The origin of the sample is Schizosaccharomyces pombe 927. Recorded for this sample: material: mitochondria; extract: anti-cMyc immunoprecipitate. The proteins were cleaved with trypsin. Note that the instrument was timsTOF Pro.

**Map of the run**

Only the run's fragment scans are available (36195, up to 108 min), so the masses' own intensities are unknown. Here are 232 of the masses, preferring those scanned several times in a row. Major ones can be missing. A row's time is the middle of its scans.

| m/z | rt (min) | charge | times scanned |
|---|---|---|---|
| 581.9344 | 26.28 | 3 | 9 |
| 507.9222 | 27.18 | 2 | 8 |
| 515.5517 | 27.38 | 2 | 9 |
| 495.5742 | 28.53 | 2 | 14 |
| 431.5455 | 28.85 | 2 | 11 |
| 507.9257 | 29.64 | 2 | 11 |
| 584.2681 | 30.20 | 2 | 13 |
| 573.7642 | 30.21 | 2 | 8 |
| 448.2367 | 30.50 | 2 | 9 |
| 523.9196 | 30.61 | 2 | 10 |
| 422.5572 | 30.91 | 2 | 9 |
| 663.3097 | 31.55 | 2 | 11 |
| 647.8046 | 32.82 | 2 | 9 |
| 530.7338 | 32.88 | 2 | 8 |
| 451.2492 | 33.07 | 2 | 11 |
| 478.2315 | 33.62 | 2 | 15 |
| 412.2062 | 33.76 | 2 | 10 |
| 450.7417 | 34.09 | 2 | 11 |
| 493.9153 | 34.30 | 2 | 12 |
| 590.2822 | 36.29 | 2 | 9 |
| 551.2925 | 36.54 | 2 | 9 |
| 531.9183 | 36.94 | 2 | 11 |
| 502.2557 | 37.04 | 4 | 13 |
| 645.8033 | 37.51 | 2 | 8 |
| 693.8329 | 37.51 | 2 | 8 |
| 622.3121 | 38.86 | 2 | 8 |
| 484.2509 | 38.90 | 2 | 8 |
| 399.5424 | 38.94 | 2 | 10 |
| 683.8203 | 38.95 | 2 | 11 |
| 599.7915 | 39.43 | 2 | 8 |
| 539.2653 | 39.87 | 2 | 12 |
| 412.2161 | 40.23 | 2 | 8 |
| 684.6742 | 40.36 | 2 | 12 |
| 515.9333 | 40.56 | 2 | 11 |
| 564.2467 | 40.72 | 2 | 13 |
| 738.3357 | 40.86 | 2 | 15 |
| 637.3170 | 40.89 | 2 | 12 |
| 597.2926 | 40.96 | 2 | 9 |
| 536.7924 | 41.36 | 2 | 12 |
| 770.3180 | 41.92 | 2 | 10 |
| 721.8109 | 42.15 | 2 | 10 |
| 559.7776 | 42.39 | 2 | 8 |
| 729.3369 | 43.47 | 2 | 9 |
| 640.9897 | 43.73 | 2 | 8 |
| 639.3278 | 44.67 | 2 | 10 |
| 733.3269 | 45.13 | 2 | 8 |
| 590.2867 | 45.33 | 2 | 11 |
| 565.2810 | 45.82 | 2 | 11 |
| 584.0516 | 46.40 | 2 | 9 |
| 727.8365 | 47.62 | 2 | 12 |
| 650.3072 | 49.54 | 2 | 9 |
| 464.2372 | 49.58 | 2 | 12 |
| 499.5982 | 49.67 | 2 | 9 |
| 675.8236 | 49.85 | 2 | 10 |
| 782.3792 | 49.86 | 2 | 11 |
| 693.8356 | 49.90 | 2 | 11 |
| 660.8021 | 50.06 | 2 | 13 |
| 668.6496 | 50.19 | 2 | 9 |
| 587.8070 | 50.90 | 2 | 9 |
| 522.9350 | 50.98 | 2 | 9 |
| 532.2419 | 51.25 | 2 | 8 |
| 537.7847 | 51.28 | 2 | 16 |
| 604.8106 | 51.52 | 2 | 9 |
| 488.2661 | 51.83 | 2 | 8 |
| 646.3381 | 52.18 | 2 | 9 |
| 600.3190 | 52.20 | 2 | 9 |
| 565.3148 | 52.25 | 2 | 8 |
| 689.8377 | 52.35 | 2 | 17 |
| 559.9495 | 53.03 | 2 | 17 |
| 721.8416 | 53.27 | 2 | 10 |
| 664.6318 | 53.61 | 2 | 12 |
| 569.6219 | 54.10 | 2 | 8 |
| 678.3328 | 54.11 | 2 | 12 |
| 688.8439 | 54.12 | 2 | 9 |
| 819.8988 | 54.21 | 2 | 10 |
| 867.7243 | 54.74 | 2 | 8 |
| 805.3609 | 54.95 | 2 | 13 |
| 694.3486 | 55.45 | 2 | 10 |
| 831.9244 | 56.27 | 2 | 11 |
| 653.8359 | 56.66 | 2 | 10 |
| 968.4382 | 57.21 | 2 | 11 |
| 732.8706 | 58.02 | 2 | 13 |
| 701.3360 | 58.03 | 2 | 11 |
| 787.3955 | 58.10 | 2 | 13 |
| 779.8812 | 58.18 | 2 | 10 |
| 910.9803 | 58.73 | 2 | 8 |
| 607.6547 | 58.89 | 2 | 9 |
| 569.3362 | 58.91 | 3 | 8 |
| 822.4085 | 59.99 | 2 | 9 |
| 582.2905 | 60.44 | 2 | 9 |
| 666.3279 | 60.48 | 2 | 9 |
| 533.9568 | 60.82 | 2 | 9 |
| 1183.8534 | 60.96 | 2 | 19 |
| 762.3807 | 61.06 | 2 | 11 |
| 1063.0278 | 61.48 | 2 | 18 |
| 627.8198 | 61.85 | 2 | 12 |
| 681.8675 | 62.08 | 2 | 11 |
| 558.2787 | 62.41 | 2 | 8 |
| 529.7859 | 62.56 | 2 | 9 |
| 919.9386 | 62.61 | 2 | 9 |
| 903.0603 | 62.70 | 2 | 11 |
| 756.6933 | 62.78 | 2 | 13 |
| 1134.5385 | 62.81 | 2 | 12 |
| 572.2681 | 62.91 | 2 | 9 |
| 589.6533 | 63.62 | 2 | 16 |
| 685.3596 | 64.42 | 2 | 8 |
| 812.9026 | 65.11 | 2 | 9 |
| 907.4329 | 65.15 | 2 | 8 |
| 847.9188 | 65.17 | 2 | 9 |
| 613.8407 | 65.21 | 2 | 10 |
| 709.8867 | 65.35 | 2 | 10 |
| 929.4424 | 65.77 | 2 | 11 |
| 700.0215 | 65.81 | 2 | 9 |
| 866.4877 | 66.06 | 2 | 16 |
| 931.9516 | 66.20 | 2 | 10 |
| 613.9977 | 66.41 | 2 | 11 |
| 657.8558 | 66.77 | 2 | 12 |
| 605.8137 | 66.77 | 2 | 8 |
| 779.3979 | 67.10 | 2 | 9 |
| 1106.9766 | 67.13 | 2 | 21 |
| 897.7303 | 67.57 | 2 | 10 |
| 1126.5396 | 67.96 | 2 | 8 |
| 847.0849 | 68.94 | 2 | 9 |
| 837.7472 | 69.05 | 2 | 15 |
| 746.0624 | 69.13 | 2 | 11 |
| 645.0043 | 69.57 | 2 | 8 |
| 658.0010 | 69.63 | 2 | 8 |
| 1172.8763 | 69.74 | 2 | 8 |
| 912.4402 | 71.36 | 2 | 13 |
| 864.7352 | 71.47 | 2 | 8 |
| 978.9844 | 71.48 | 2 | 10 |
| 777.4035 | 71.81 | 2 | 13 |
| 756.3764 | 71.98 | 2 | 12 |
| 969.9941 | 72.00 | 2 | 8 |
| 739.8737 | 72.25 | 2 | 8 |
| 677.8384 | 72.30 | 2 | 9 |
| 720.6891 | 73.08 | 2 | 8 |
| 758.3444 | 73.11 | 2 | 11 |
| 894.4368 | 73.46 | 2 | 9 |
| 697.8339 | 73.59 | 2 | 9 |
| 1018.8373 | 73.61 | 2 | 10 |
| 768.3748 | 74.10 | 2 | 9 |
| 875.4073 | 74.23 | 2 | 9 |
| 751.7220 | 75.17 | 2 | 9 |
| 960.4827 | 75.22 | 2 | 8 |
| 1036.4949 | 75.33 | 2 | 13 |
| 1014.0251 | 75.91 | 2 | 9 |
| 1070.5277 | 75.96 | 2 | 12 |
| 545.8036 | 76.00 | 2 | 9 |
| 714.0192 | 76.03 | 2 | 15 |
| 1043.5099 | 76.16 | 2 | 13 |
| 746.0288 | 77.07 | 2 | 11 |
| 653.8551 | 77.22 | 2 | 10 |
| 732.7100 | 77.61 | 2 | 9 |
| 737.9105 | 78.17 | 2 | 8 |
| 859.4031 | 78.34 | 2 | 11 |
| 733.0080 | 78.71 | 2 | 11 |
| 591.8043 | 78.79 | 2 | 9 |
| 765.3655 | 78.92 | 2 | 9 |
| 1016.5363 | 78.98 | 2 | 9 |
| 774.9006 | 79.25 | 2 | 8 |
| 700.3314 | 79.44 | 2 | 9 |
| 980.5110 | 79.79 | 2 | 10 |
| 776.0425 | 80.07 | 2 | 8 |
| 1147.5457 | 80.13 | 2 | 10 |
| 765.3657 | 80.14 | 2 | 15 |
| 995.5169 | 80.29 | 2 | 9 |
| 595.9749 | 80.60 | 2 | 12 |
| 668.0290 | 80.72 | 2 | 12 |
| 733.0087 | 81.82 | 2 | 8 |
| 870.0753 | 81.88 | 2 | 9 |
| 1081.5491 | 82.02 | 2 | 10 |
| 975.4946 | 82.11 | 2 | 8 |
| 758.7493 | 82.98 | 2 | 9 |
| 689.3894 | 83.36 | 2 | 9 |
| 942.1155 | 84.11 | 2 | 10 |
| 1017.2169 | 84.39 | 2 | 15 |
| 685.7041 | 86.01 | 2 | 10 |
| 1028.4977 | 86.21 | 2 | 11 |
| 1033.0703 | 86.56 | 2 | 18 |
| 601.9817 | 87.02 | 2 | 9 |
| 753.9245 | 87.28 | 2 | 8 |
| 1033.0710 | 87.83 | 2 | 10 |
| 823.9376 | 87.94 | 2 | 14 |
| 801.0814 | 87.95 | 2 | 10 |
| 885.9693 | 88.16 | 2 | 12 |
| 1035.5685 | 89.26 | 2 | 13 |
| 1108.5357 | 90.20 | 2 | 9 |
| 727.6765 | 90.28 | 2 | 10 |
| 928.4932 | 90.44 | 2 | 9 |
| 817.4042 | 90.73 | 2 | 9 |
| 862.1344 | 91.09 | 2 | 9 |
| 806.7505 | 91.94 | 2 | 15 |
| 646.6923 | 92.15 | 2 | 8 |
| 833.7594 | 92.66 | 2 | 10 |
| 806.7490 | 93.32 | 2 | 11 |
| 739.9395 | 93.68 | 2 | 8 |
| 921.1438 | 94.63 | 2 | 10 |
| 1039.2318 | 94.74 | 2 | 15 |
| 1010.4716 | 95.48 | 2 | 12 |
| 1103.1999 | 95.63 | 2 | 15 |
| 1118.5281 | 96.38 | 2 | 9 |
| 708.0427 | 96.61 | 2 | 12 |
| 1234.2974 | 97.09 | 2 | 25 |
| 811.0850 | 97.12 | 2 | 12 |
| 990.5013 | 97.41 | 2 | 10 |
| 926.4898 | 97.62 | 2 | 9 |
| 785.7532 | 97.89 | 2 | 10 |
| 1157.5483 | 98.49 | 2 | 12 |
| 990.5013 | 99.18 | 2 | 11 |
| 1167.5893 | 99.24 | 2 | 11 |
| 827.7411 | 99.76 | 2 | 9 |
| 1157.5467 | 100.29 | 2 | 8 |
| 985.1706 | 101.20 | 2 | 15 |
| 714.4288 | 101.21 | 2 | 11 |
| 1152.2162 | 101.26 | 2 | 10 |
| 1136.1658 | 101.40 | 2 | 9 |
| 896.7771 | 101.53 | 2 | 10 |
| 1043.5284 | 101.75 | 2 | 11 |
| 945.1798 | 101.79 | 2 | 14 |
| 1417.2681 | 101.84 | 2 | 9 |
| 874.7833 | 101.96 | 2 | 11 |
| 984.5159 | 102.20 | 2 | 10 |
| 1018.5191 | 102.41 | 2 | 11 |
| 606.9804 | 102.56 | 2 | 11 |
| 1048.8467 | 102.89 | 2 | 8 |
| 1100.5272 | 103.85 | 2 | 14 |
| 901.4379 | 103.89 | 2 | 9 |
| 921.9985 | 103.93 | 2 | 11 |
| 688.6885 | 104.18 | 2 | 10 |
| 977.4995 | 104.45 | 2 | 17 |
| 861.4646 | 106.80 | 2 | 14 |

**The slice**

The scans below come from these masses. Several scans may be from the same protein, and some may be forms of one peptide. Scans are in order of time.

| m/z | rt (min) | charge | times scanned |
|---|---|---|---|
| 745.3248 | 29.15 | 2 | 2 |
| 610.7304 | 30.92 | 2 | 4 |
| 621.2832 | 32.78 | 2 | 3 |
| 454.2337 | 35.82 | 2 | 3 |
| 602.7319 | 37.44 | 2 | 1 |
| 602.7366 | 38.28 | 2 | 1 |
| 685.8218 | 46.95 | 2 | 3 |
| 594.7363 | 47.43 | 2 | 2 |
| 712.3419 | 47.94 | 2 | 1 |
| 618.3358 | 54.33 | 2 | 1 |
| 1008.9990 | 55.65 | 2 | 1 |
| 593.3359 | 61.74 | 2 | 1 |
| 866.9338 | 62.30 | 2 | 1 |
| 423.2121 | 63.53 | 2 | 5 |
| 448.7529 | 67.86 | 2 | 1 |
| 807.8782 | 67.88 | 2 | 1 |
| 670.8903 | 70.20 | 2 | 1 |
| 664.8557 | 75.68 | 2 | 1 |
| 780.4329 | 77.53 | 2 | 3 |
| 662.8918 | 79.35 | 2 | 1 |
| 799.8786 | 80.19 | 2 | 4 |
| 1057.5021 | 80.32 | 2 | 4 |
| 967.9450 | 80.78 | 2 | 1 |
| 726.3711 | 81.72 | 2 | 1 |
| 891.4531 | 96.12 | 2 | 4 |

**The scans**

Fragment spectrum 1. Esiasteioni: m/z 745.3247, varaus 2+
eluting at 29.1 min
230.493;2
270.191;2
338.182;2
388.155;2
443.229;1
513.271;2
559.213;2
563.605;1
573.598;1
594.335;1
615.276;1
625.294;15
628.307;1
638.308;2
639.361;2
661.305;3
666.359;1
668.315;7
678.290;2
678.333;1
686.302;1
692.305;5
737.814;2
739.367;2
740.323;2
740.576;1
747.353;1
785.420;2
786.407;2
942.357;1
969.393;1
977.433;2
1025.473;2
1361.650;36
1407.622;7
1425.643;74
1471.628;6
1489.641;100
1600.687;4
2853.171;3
Matched peaks:
  1489.64 precursor
  625.29 y5
  740.32 y6
  338.18 y2
  270.19 b2
Putative peptide: LRDAM[Oxidation]M[Oxidation]DSAEYR
Chance of being right: 0.90

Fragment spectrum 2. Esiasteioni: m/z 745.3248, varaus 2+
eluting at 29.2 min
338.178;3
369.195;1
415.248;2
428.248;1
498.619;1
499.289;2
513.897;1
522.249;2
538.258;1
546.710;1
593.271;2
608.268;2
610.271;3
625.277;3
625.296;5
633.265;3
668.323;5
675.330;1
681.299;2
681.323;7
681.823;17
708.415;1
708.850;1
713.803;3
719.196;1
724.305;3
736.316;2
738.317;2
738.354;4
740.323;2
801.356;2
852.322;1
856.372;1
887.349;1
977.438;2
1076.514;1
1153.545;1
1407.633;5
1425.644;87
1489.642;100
Same precursor as scan 1 and at about the same time. Recurring here: that scan's y2, y5 and y6.
Matched peaks:
  625.30 y5
  338.18 y2
  736.32 precursor-H2O^2+
  608.27 y5-NH3
  801.36 b7-CH4SO
  740.32 y6
  538.26 y4
  887.35 y7
Putative peptide: LRDAM[Oxidation]M[Oxidation]DSAEYR
Chance of being right: 0.90

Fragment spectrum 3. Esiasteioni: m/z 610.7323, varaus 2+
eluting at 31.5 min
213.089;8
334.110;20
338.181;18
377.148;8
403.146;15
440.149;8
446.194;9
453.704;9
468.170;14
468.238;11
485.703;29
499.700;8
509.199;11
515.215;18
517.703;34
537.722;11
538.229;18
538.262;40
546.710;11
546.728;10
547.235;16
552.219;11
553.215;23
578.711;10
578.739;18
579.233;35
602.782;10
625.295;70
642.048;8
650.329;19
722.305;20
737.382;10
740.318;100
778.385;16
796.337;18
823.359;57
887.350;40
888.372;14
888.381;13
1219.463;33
Compared with scan 1, this peptide measures about 269.18 Da lighter. Recurring here: scan 1's y2, y5 and y6.
Matched peaks:
  740.32 y6
  625.30 y5
  823.36 y7-CH4SO
  538.26 y4
  887.35 y7
  517.70 y8^2+
  485.70 y8-CH4SO^2+
  553.22 y9^2+
  334.11 b3
  722.31 y6-H2O
  338.18 y2
  403.15 internal DSAE
Putative peptide: DAM[Oxidation]M[Oxidation]DSAEYR
Chance of being right: 0.99

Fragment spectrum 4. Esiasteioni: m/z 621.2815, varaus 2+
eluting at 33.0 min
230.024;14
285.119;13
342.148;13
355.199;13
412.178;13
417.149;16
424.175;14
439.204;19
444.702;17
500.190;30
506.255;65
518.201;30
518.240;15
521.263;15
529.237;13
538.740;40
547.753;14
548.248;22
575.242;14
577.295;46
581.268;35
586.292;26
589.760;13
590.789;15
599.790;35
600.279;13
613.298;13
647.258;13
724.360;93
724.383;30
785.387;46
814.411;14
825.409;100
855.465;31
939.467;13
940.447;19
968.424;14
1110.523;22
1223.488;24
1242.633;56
Matched peaks:
  825.41 y8
  724.36 y7
  506.26 y5
  577.30 y6
  518.20 b5
  500.19 b5-H2O
  1110.52 y11
  417.15 b4
  518.24 y10-H2O^2+
  939.47 y9
  647.26 b6-H2O
Putative peptide: MGNNTFASSNAK
Chance of being right: 0.99

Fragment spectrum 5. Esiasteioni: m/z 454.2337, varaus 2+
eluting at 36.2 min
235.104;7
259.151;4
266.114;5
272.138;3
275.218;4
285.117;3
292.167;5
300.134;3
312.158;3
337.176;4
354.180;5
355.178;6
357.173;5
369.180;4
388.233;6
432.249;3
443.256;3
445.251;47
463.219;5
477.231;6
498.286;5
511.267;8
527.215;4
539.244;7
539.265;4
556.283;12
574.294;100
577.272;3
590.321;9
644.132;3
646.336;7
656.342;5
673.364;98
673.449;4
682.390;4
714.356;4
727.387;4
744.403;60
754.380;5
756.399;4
Matched peaks:
  574.29 y5
  673.36 y6
  744.40 y7
  445.25 y4
  556.28 y5-H2O
  235.10 b2
  388.23 y3
  656.34 y6-NH3
  463.22 b4
  727.39 y7-NH3
  272.14 y2-NH3
Putative peptide: YAVEGVNR
Chance of being right: 0.99

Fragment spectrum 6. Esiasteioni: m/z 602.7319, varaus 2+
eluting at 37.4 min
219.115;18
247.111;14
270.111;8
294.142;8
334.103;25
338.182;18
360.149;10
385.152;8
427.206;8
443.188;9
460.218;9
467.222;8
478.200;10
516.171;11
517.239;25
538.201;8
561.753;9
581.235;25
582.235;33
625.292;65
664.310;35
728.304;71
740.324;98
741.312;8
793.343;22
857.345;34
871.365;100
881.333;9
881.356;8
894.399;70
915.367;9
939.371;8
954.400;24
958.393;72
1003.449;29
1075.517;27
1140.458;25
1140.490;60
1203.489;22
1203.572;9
Relative to scan 3, this peptide measures about 16.00 Da lighter. The peaks in common include that scan's b3, y2, y5 and y6. Moved by the same mass: scan 3's y7 to 871.37.
Matched peaks:
  871.37 y7
  740.32 y6
  625.29 y5
  334.10 b3
  954.40 y8-CH4SO
  338.18 y2
  467.22 y3
Putative peptide: DAM[Oxidation]MDSAEYR
Chance of being right: 0.99
Likely co-fragmented peptide: M[Oxidation]VTEFGM[Oxidation]SDR/2 at m/z 602.75, with b2 247.11, y5 581.24, y6 728.30, y7 857.35, y8 958.39

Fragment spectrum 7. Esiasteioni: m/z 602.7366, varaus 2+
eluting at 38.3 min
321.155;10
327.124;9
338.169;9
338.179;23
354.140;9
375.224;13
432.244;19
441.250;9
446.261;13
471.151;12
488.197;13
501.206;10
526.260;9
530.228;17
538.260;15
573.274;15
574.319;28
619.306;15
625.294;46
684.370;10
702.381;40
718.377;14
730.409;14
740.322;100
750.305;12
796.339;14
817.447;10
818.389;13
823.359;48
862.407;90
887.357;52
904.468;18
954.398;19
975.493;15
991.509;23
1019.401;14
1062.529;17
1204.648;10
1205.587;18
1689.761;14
The same precursor as scan 6. A modification may sit on another residue here, which would move the fragments between the two sites. The peaks in common include that scan's y2, y5 and y6.
Matched peaks:
  740.32 y6
  887.36 y7
  823.36 y7-CH4SO
  625.29 y5
  338.18 y2
  954.40 y8-CH4SO
  538.26 y4
  321.16 y2-NH3
Putative peptide: DAMM[Oxidation]DSAEYR
Chance of being right: 0.99
Likely co-fragmented peptide: AASIC[Carbamidomethyl]QQAIDK/2 at m/z 602.80, with y3 375.22, y4 446.26, y5 574.32, y6 702.38, y7 862.41, y8 975.49, y9 1062.53

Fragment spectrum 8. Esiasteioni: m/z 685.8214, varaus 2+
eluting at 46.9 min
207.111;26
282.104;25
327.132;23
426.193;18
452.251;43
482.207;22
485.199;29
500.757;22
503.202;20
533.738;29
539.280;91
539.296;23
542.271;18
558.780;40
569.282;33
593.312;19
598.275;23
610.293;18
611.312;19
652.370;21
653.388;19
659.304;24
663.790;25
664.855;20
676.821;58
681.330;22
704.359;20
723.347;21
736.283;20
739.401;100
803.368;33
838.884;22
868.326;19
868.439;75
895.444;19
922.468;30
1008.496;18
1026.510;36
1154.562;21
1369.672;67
Matched peaks:
  739.40 y7
  539.28 y5
  868.44 y8
  676.82 precursor-H2O^2+
  452.25 y4
  1026.51 y10
  569.28 y11-NH3^2+
  485.20 b5-H2O
  327.13 b3-H2O
  652.37 y6
  1154.56 y11
  503.20 b5
  1008.50 y10-H2O
Putative peptide: ESQGTESISFASK
Chance of being right: 0.99

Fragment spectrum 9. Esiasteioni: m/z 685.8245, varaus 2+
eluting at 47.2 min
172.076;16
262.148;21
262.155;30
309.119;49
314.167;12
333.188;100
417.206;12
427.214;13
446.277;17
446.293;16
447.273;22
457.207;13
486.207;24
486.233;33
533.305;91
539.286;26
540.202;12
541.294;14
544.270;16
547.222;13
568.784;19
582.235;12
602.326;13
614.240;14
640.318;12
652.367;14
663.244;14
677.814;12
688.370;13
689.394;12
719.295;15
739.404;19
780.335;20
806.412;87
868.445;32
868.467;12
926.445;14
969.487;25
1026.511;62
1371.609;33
The same precursor as scan 8 and at about the same time. The peaks in common include scan 8's y5, y6, y7, y8 and y10.
Matched peaks:
  1026.51 y10
  868.45 y8
  539.29 y5
  969.49 y9
  739.40 y7
  568.78 y11-H2O^2+
  719.30 b7
  614.24 b6-H2O
  652.37 y6
Putative peptide: ESQGTESISFASK
Chance of being right: 0.99

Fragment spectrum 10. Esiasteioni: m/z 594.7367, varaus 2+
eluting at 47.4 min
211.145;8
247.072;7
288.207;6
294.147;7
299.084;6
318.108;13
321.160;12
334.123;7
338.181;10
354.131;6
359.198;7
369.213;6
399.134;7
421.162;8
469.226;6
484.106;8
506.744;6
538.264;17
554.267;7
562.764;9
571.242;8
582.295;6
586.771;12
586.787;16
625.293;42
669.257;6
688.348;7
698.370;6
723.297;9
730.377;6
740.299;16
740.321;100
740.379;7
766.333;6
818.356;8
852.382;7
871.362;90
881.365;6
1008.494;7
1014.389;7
Compared with scan 6, the neutral mass is about 15.99 Da lighter. Recurring here: that scan's y2, y5, y6 and y7. Moved by the same mass: scan 6's b3 to 318.11.
Matched peaks:
  740.32 y6
  871.36 y7
  625.29 y5
  538.26 y4
  318.11 b3
  321.16 y2-NH3
  338.18 y2
  723.30 y6-NH3
  334.12 internal AMM
Putative peptide: DAMMDSAEYR
Chance of being right: 0.99

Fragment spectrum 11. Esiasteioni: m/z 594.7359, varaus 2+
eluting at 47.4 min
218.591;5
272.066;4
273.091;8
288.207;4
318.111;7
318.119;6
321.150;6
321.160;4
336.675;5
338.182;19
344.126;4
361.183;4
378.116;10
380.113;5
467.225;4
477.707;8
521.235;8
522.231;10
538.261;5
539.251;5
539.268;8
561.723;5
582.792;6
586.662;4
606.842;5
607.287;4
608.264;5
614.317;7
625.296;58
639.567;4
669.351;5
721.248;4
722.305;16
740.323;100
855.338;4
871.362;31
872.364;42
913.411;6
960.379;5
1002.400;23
Same precursor as scan 10 and at about the same time. Recurring here: scan 10's b3, y2, y4, y5, y6 and y7.
Matched peaks:
  740.32 y6
  625.30 y5
  871.36 y7
  1002.40 y8
  338.18 y2
  722.31 y6-H2O
  378.12 internal MMD
  521.24 y4-NH3
  318.11 b3
  538.26 y4
  608.26 y5-NH3
  467.23 y3
  607.29 y5-H2O
Putative peptide: DAMMDSAEYR
Chance of being right: 0.99

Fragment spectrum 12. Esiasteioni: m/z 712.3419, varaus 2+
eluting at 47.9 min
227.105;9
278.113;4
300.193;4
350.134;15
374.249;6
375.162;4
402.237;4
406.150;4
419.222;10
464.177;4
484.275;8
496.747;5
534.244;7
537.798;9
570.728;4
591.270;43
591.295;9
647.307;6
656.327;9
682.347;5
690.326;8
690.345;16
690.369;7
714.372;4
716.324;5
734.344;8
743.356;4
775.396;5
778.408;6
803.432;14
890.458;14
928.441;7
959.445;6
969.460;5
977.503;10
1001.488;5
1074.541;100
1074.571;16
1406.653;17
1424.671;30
Matched peaks:
  1074.54 y11
  591.27 y6
  690.35 y7
  350.13 b3
  890.46 y9
  803.43 y8
  419.22 y4
  977.50 y10
  734.34 b7
  484.28 internal PSSLV
  534.24 y5
  716.32 b7-H2O
  300.19 internal SLV
Putative peptide: YGEPSSLVGDSANK
Chance of being right: 0.99

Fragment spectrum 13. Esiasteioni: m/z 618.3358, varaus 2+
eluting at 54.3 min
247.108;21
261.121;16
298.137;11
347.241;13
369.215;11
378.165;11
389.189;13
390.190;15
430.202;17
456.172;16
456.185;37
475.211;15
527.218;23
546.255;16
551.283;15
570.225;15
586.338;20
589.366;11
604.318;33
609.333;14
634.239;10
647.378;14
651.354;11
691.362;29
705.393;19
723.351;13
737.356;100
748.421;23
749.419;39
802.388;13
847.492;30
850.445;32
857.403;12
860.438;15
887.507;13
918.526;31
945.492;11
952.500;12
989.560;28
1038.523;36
Matched peaks:
  918.53 y9
  847.49 y8
  989.56 y10
  748.42 y7
  247.11 b2
  586.34 precursor-CH4SO^2+
  609.33 precursor-H2O^2+
  389.19 b4
Putative peptide: M[Oxidation]VAAVSNSILSK
Chance of being right: 0.90

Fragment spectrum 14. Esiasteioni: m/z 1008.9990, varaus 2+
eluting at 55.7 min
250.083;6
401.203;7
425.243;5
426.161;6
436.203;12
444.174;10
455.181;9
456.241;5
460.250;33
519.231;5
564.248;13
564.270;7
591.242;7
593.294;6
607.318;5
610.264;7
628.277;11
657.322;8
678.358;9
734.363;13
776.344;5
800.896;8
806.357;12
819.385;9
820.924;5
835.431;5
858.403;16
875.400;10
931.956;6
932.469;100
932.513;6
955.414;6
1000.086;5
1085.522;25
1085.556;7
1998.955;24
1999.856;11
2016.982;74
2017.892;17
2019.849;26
Matched peaks:
  932.47 y9
  2016.98 precursor
  1085.52 b10
  858.40 b8
  734.36 y7
  436.20 y4
  657.32 b6
  564.27 y5
  401.20 b4
  955.41 b9-NH3
Putative peptide: ASLEQQSNNIPTGIQDSSK
Chance of being right: 0.90

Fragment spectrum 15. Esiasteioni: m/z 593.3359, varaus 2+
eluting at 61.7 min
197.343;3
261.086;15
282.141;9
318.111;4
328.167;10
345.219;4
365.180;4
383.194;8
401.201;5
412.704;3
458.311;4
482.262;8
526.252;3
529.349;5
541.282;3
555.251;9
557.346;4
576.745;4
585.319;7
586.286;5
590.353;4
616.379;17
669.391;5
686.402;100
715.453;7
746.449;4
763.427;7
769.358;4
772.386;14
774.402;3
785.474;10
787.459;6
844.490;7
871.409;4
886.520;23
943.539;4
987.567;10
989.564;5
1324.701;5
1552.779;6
Matched peaks:
  686.40 y6
  886.52 y8
  785.47 y7
  987.57 y9
  282.14 b3-H2O
  482.26 b5-H2O
  383.19 b4-H2O
  401.20 b4
  458.31 y4
Putative peptide: TPTTVPMVIAR
Chance of being right: 0.99

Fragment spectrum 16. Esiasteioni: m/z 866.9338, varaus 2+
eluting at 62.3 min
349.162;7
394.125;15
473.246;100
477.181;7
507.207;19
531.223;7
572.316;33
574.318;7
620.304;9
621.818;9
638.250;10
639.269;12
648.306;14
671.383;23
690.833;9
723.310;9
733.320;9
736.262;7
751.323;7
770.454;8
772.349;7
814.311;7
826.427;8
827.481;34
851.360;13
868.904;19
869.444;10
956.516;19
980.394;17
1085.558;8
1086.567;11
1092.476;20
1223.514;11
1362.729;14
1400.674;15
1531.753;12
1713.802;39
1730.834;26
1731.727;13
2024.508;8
Matched peaks:
  473.25 y4
  827.48 y8
  572.32 y5
  671.38 y6
  956.52 y9
  648.31 b6
  620.30 a6
  1085.56 y10
  770.45 y7
  531.22 b5-H2O
Putative peptide: TSISC[Carbamidomethyl]VEEGVVVPNSR
Chance of being right: 0.90

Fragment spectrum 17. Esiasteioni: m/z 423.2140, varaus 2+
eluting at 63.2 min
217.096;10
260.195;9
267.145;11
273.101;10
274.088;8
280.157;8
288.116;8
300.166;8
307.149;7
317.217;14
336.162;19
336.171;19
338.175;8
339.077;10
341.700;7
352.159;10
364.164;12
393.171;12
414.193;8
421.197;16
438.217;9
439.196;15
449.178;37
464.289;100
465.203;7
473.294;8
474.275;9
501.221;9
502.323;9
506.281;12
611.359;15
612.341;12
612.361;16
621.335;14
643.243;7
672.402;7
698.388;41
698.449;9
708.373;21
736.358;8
Matched peaks:
  464.29 y4
  698.39 y6
  611.36 y5
  439.20 internal SFFG
  317.22 y3
  260.20 y2
Putative peptide: M[Oxidation]SFFGLK
Chance of being right: 0.99

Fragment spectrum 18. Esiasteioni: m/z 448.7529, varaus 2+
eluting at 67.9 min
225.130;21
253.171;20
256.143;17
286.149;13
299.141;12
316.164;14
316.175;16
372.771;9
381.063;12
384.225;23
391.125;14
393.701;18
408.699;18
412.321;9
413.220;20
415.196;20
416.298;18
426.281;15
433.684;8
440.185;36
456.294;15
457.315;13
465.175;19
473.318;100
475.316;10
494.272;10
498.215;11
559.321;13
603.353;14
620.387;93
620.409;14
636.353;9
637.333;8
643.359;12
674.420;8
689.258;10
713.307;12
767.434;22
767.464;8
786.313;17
Matched peaks:
  473.32 y4
  620.39 y5
  416.30 y3
  456.29 y4-NH3
  603.35 y5-NH3
  767.46 y6
Putative peptide: [Acetyl]-SFFGLKR
Chance of being right: 0.99

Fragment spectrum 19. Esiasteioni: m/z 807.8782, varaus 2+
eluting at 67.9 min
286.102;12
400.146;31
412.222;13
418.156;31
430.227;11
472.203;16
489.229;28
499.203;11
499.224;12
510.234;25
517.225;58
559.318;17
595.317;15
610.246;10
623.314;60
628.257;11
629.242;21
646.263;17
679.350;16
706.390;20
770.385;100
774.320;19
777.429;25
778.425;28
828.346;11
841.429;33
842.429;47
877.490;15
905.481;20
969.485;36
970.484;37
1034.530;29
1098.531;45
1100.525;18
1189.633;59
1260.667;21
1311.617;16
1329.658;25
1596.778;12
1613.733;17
Matched peaks:
  770.39 y6
  623.31 y5
  517.23 b5
  1098.53 y9
  970.48 y8 iso1
  969.49 y8
  841.43 y7
  400.15 b4-H2O
  418.16 b4
  1034.53 y9-CH4SO
  489.23 a5
  510.23 y4
  777.43 y7-CH4SO
  629.24 b6-NH3
  706.39 y6-CH4SO
  905.48 y8-CH4SO
  774.32 b7
  646.26 b6
  559.32 y5-CH4SO
  1311.62 y11
  499.22 b5-H2O
  286.10 b3-H2O
  628.26 b6-H2O
  828.35 b8-NH3
Putative peptide: DSTNVEQAFLTM[Oxidation]SR
Chance of being right: 0.99

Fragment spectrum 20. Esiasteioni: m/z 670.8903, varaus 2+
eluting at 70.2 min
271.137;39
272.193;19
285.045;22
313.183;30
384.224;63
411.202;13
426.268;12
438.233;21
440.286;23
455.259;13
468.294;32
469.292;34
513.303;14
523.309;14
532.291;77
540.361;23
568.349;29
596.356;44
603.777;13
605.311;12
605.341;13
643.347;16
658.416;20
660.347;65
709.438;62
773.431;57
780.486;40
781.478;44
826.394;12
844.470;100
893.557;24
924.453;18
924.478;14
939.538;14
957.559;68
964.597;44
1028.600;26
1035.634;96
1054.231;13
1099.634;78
Matched peaks:
  844.47 y7
  1035.63 y10-CH4SO
  1099.63 y10
  532.29 y4
  957.56 y8
  660.35 y5
  384.22 b4
  709.44 y6-CH4SO
  773.43 y6
  964.60 y9-CH4SO
  468.29 y4-CH4SO
  313.18 b3
  568.35 b6
  1028.60 y9
  893.56 y8-CH4SO
  426.27 internal LALQ
Putative peptide: IQAALALQPLM[Oxidation]R
Chance of being right: 0.99

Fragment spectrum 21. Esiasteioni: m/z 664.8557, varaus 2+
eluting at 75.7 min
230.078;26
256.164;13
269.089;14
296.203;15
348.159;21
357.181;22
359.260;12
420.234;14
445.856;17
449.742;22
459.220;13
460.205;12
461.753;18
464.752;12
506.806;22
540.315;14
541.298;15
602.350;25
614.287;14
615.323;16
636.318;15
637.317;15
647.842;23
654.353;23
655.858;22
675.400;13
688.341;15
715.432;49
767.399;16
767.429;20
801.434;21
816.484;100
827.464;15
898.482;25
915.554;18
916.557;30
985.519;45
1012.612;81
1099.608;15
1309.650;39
Matched peaks:
  816.48 y7
  1012.61 y9
  715.43 y6
  230.08 b2
  602.35 y5
  506.81 y9^2+
  655.86 precursor-H2O^2+
  915.55 y8
  614.29 b6
  359.26 y3
Putative peptide: DNSPVTLQDLVK
Chance of being right: 0.99

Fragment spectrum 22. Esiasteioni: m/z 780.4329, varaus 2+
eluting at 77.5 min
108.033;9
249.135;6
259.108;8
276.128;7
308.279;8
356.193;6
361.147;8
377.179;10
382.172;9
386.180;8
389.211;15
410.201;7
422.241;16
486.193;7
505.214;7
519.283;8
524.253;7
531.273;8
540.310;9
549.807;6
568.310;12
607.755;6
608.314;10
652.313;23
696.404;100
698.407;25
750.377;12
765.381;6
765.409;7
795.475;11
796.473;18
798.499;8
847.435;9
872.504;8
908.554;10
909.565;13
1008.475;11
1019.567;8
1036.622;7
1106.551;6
Matched peaks:
  696.40 y6
  652.31 b5
  422.24 internal PPIN
  389.21 y3
  795.48 y7
  377.18 b3
  908.55 y8
  847.44 b7-NH3
  1036.62 y9
  524.25 b4
  765.38 b6
  356.19 internal INQ
Putative peptide: FTQFQIVPPINQK
Chance of being right: 0.98

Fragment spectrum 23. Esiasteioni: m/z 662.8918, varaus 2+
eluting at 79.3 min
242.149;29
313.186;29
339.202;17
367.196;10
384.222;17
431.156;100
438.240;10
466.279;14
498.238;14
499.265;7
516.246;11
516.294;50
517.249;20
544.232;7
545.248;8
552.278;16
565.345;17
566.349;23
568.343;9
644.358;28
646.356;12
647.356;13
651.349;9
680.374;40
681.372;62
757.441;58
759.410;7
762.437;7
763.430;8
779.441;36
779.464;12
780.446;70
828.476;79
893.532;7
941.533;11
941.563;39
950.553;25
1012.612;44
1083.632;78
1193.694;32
Relative to scan 20, the neutral mass is about 16.00 Da lighter. Recurring here: that scan's b3, b4 and b6. Moved by the same mass: that scan's y4 to 516.29, y5 to 644.36, y6 to 757.44, y7 to 828.48, y8 to 941.56.
Matched peaks:
  828.48 y7
  1083.63 y10
  757.44 y6
  516.29 y4
  1012.61 y9
  941.56 y8
  242.15 b2
  313.19 b3
  644.36 y5
  384.22 b4
  339.20 internal LQP
  367.20 b4-NH3
  568.34 b6
  499.27 y4-NH3
Putative peptide: IQAALALQPLMR
Chance of being right: 0.99

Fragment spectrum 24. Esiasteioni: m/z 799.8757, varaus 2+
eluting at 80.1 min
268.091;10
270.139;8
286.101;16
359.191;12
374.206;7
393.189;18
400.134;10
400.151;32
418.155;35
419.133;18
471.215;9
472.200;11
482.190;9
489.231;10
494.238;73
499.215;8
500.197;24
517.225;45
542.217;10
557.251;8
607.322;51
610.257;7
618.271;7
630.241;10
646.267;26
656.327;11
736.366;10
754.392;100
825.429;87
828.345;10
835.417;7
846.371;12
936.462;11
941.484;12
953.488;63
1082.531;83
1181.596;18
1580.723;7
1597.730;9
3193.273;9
Against scan 19, this peptide measures about 16.00 Da lighter. Recurring here: that scan's b4, b5 and b6. Shifted by that mass: that scan's y4 to 494.24, y5 to 607.32, y6 to 754.39, y7 to 825.43, y8 to 953.49.
Matched peaks:
  754.39 y6
  825.43 y7
  1082.53 y9
  494.24 y4
  953.49 y8
  607.32 y5
  517.23 b5
  418.16 b4
  646.27 b6
  500.20 b5-NH3
  393.19 y3
  1181.60 y10
  286.10 b3-H2O
  936.46 y8-NH3
  489.23 a5
  499.22 b5-H2O
  618.27 a6
Putative peptide: DSTNVEQAFLTMSR
Chance of being right: 0.99

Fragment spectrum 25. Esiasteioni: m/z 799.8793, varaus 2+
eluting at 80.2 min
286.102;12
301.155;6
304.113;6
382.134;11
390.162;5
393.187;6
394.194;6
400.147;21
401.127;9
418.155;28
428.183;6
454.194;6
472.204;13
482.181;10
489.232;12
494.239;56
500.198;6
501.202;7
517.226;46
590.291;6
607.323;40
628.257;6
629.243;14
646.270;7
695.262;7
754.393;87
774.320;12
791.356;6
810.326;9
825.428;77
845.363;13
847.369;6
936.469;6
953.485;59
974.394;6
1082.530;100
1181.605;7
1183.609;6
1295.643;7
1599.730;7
The same precursor as scan 24 and at about the same time. Shared peaks include that scan's y3, y4, y5, y6, y7, y8, y9 and y10.
Matched peaks:
  1082.53 y9
  754.39 y6
  825.43 y7
  953.49 y8
  494.24 y4
  517.23 b5
  607.32 y5
  418.16 b4
  400.15 b4-H2O
  629.24 b6-NH3
  845.36 b8
  489.23 a5
  286.10 b3-H2O
  774.32 b7
  401.13 b4-NH3
  1295.64 y11
  646.27 b6
  1181.61 y10
  628.26 b6-H2O
  791.36 precursor-NH3^2+
  393.19 y3
  936.47 y8-NH3
  304.11 b3
  590.29 y5-NH3
  500.20 b5-NH3
  390.16 a4
Putative peptide: DSTNVEQAFLTMSR
Chance of being right: 0.99

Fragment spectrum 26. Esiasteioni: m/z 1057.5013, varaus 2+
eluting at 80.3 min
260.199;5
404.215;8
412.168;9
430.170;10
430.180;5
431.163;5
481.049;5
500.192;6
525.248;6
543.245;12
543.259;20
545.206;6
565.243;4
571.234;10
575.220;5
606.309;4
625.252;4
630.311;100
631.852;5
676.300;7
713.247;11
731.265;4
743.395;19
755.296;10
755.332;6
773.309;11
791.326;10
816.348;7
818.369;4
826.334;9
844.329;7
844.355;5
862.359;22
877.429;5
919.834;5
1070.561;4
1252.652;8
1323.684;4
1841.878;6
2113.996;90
Matched peaks:
  630.31 y5
  2114.00 precursor
  862.36 b8
  543.26 b5-H2O
  743.40 y6
  773.31 b7-H2O
  791.33 b7
  430.17 b4-H2O
  1252.65 y11
  404.22 y3
  676.30 b6
  844.36 b8-H2O
  877.43 y16^2+
  1323.68 y12
Putative peptide: SWSSIDDAPSPLDIPEEQK
Chance of being right: 0.90

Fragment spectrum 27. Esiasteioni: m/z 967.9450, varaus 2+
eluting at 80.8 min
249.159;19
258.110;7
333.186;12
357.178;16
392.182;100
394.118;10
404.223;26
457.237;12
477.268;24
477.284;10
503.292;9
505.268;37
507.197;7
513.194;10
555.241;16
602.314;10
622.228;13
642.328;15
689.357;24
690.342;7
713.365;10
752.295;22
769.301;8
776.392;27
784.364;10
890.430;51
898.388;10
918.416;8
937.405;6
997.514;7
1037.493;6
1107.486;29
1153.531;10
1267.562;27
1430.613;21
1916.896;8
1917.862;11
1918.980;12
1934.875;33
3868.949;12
Matched peaks:
  392.18 b3
  890.43 y9
  505.27 b4
  1934.88 precursor
  1267.56 y12
  776.39 y8
  404.22 y4
  689.36 y7
  477.27 a4
  1430.61 y13
  249.16 a2
  357.18 internal ADVA
  333.19 y3
  898.39 b7
  503.29 y5
  1037.49 y10
Putative peptide: YIDIYDDFNSADVAASR
Chance of being right: 0.99

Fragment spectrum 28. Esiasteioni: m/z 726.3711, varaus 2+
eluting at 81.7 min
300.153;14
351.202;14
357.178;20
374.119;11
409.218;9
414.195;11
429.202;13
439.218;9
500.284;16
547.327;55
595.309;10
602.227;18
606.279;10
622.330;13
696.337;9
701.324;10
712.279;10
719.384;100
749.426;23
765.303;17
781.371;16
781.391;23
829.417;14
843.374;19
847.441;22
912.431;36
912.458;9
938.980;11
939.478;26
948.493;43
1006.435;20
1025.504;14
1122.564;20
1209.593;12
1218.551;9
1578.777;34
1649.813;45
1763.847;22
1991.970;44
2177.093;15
Matched peaks:
  912.43 y7
  781.39 y6
  1122.56 y9
  1025.50 y8
  1209.59 y10
  595.31 y5
  439.22 y3
Putative peptide: EISPIMWGVYEK
Chance of being right: 0.90

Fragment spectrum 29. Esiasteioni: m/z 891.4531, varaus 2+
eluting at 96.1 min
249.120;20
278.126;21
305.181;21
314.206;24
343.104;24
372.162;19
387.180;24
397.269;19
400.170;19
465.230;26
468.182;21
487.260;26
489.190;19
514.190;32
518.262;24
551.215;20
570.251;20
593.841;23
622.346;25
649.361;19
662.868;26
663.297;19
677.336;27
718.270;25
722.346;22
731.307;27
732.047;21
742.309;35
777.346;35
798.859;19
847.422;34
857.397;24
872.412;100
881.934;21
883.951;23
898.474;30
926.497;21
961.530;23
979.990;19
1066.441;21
Matched peaks:
  872.41 b8-H2O
  777.35 b7
  305.18 y3
  249.12 a2
  663.30 b6
Putative peptide: EFADSLNIPFLETSAK
Chance of being right: 0.60

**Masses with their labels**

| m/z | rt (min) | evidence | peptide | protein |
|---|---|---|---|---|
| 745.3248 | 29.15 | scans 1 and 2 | LRDAM[Oxidation]M[Oxidation]DSAEYR | atp18 |
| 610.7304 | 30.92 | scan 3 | DAM[Oxidation]M[Oxidation]DSAEYR | atp18 |
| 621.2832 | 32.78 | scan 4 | MGNNTFASSNAK | ypt1 |
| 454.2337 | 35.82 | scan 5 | YAVEGVNR | ypt1 |
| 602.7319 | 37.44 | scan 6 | DAM[Oxidation]MDSAEYR | atp18 |
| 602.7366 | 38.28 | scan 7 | DAMM[Oxidation]DSAEYR | atp18 |
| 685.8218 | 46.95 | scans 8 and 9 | ESQGTESISFASK | SPBC428.10 |
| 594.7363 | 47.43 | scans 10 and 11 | DAMMDSAEYR | atp18 |
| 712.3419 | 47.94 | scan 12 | YGEPSSLVGDSANK | SPCC550.11 |
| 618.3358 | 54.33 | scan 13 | M[Oxidation]VAAVSNSILSK | SPCC550.11 |
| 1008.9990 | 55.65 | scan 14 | ASLEQQSNNIPTGIQDSSK | SPBC428.10 |
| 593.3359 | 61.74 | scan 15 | TPTTVPMVIAR | SPAC664.02c |
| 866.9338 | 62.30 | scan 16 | TSISC[Carbamidomethyl]VEEGVVVPNSR | SPAC664.02c |
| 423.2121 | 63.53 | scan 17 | M[Oxidation]SFFGLK | atp18 |
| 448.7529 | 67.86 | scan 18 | [Acetyl]-SFFGLKR | atp18 |
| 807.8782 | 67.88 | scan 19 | DSTNVEQAFLTM[Oxidation]SR | ypt1 |
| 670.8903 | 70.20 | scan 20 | IQAALALQPLM[Oxidation]R | SPCC550.11 |
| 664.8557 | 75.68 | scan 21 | DNSPVTLQDLVK | SPCC550.11 |
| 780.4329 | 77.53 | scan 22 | FTQFQIVPPINQK | SPAC664.02c |
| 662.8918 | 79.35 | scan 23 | IQAALALQPLMR | SPCC550.11 |
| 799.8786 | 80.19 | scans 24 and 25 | DSTNVEQAFLTMSR | ypt1 |
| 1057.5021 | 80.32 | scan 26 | SWSSIDDAPSPLDIPEEQK | SPCC550.11 |
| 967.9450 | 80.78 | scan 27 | YIDIYDDFNSADVAASR | SPCC550.11 |
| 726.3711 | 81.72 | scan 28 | EISPIMWGVYEK | SPCC550.11 |
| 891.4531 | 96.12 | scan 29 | EFADSLNIPFLETSAK (uncertain) | ypt1, if the peptide is right |

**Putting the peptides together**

- Scans 1, 2, 3, 6, 7, 10, 11, 17 and 18: 4 peptides of ATP synthase subunit J, mitochondrial (atp18, O13931). These scans cover residues 1-8 and 34-45 of its 60 residues.
- Scans 4, 5, 19, 24 and 25: 3 peptides of GTP-binding protein ypt1 (ypt1, P11620). These scans cover residues 109-116, 154-167 and 173-184 of its 203 residues. Scan 29 may belong here too.
- Scans 8, 9 and 14: 2 peptides of Uncharacterized protein C428.10 (SPBC428.10, O94358). These scans cover residues 218-236 and 322-334 of its 845 residues.
- Scans 12, 13, 20, 21, 23, 26, 27 and 28: 7 peptides of Probable importin c550.11 (SPCC550.11, O59809). These scans cover residues 66-84, 271-284, 380-396, 443-454, 523-534, 683-694 and 990-1001 of its 1029 residues.
- Scans 15, 16 and 22: 3 peptides of Probable actin-related protein 8 (SPAC664.02c, Q9US07). These scans cover residues 18-30, 116-126 and 345-360 of its 662 residues.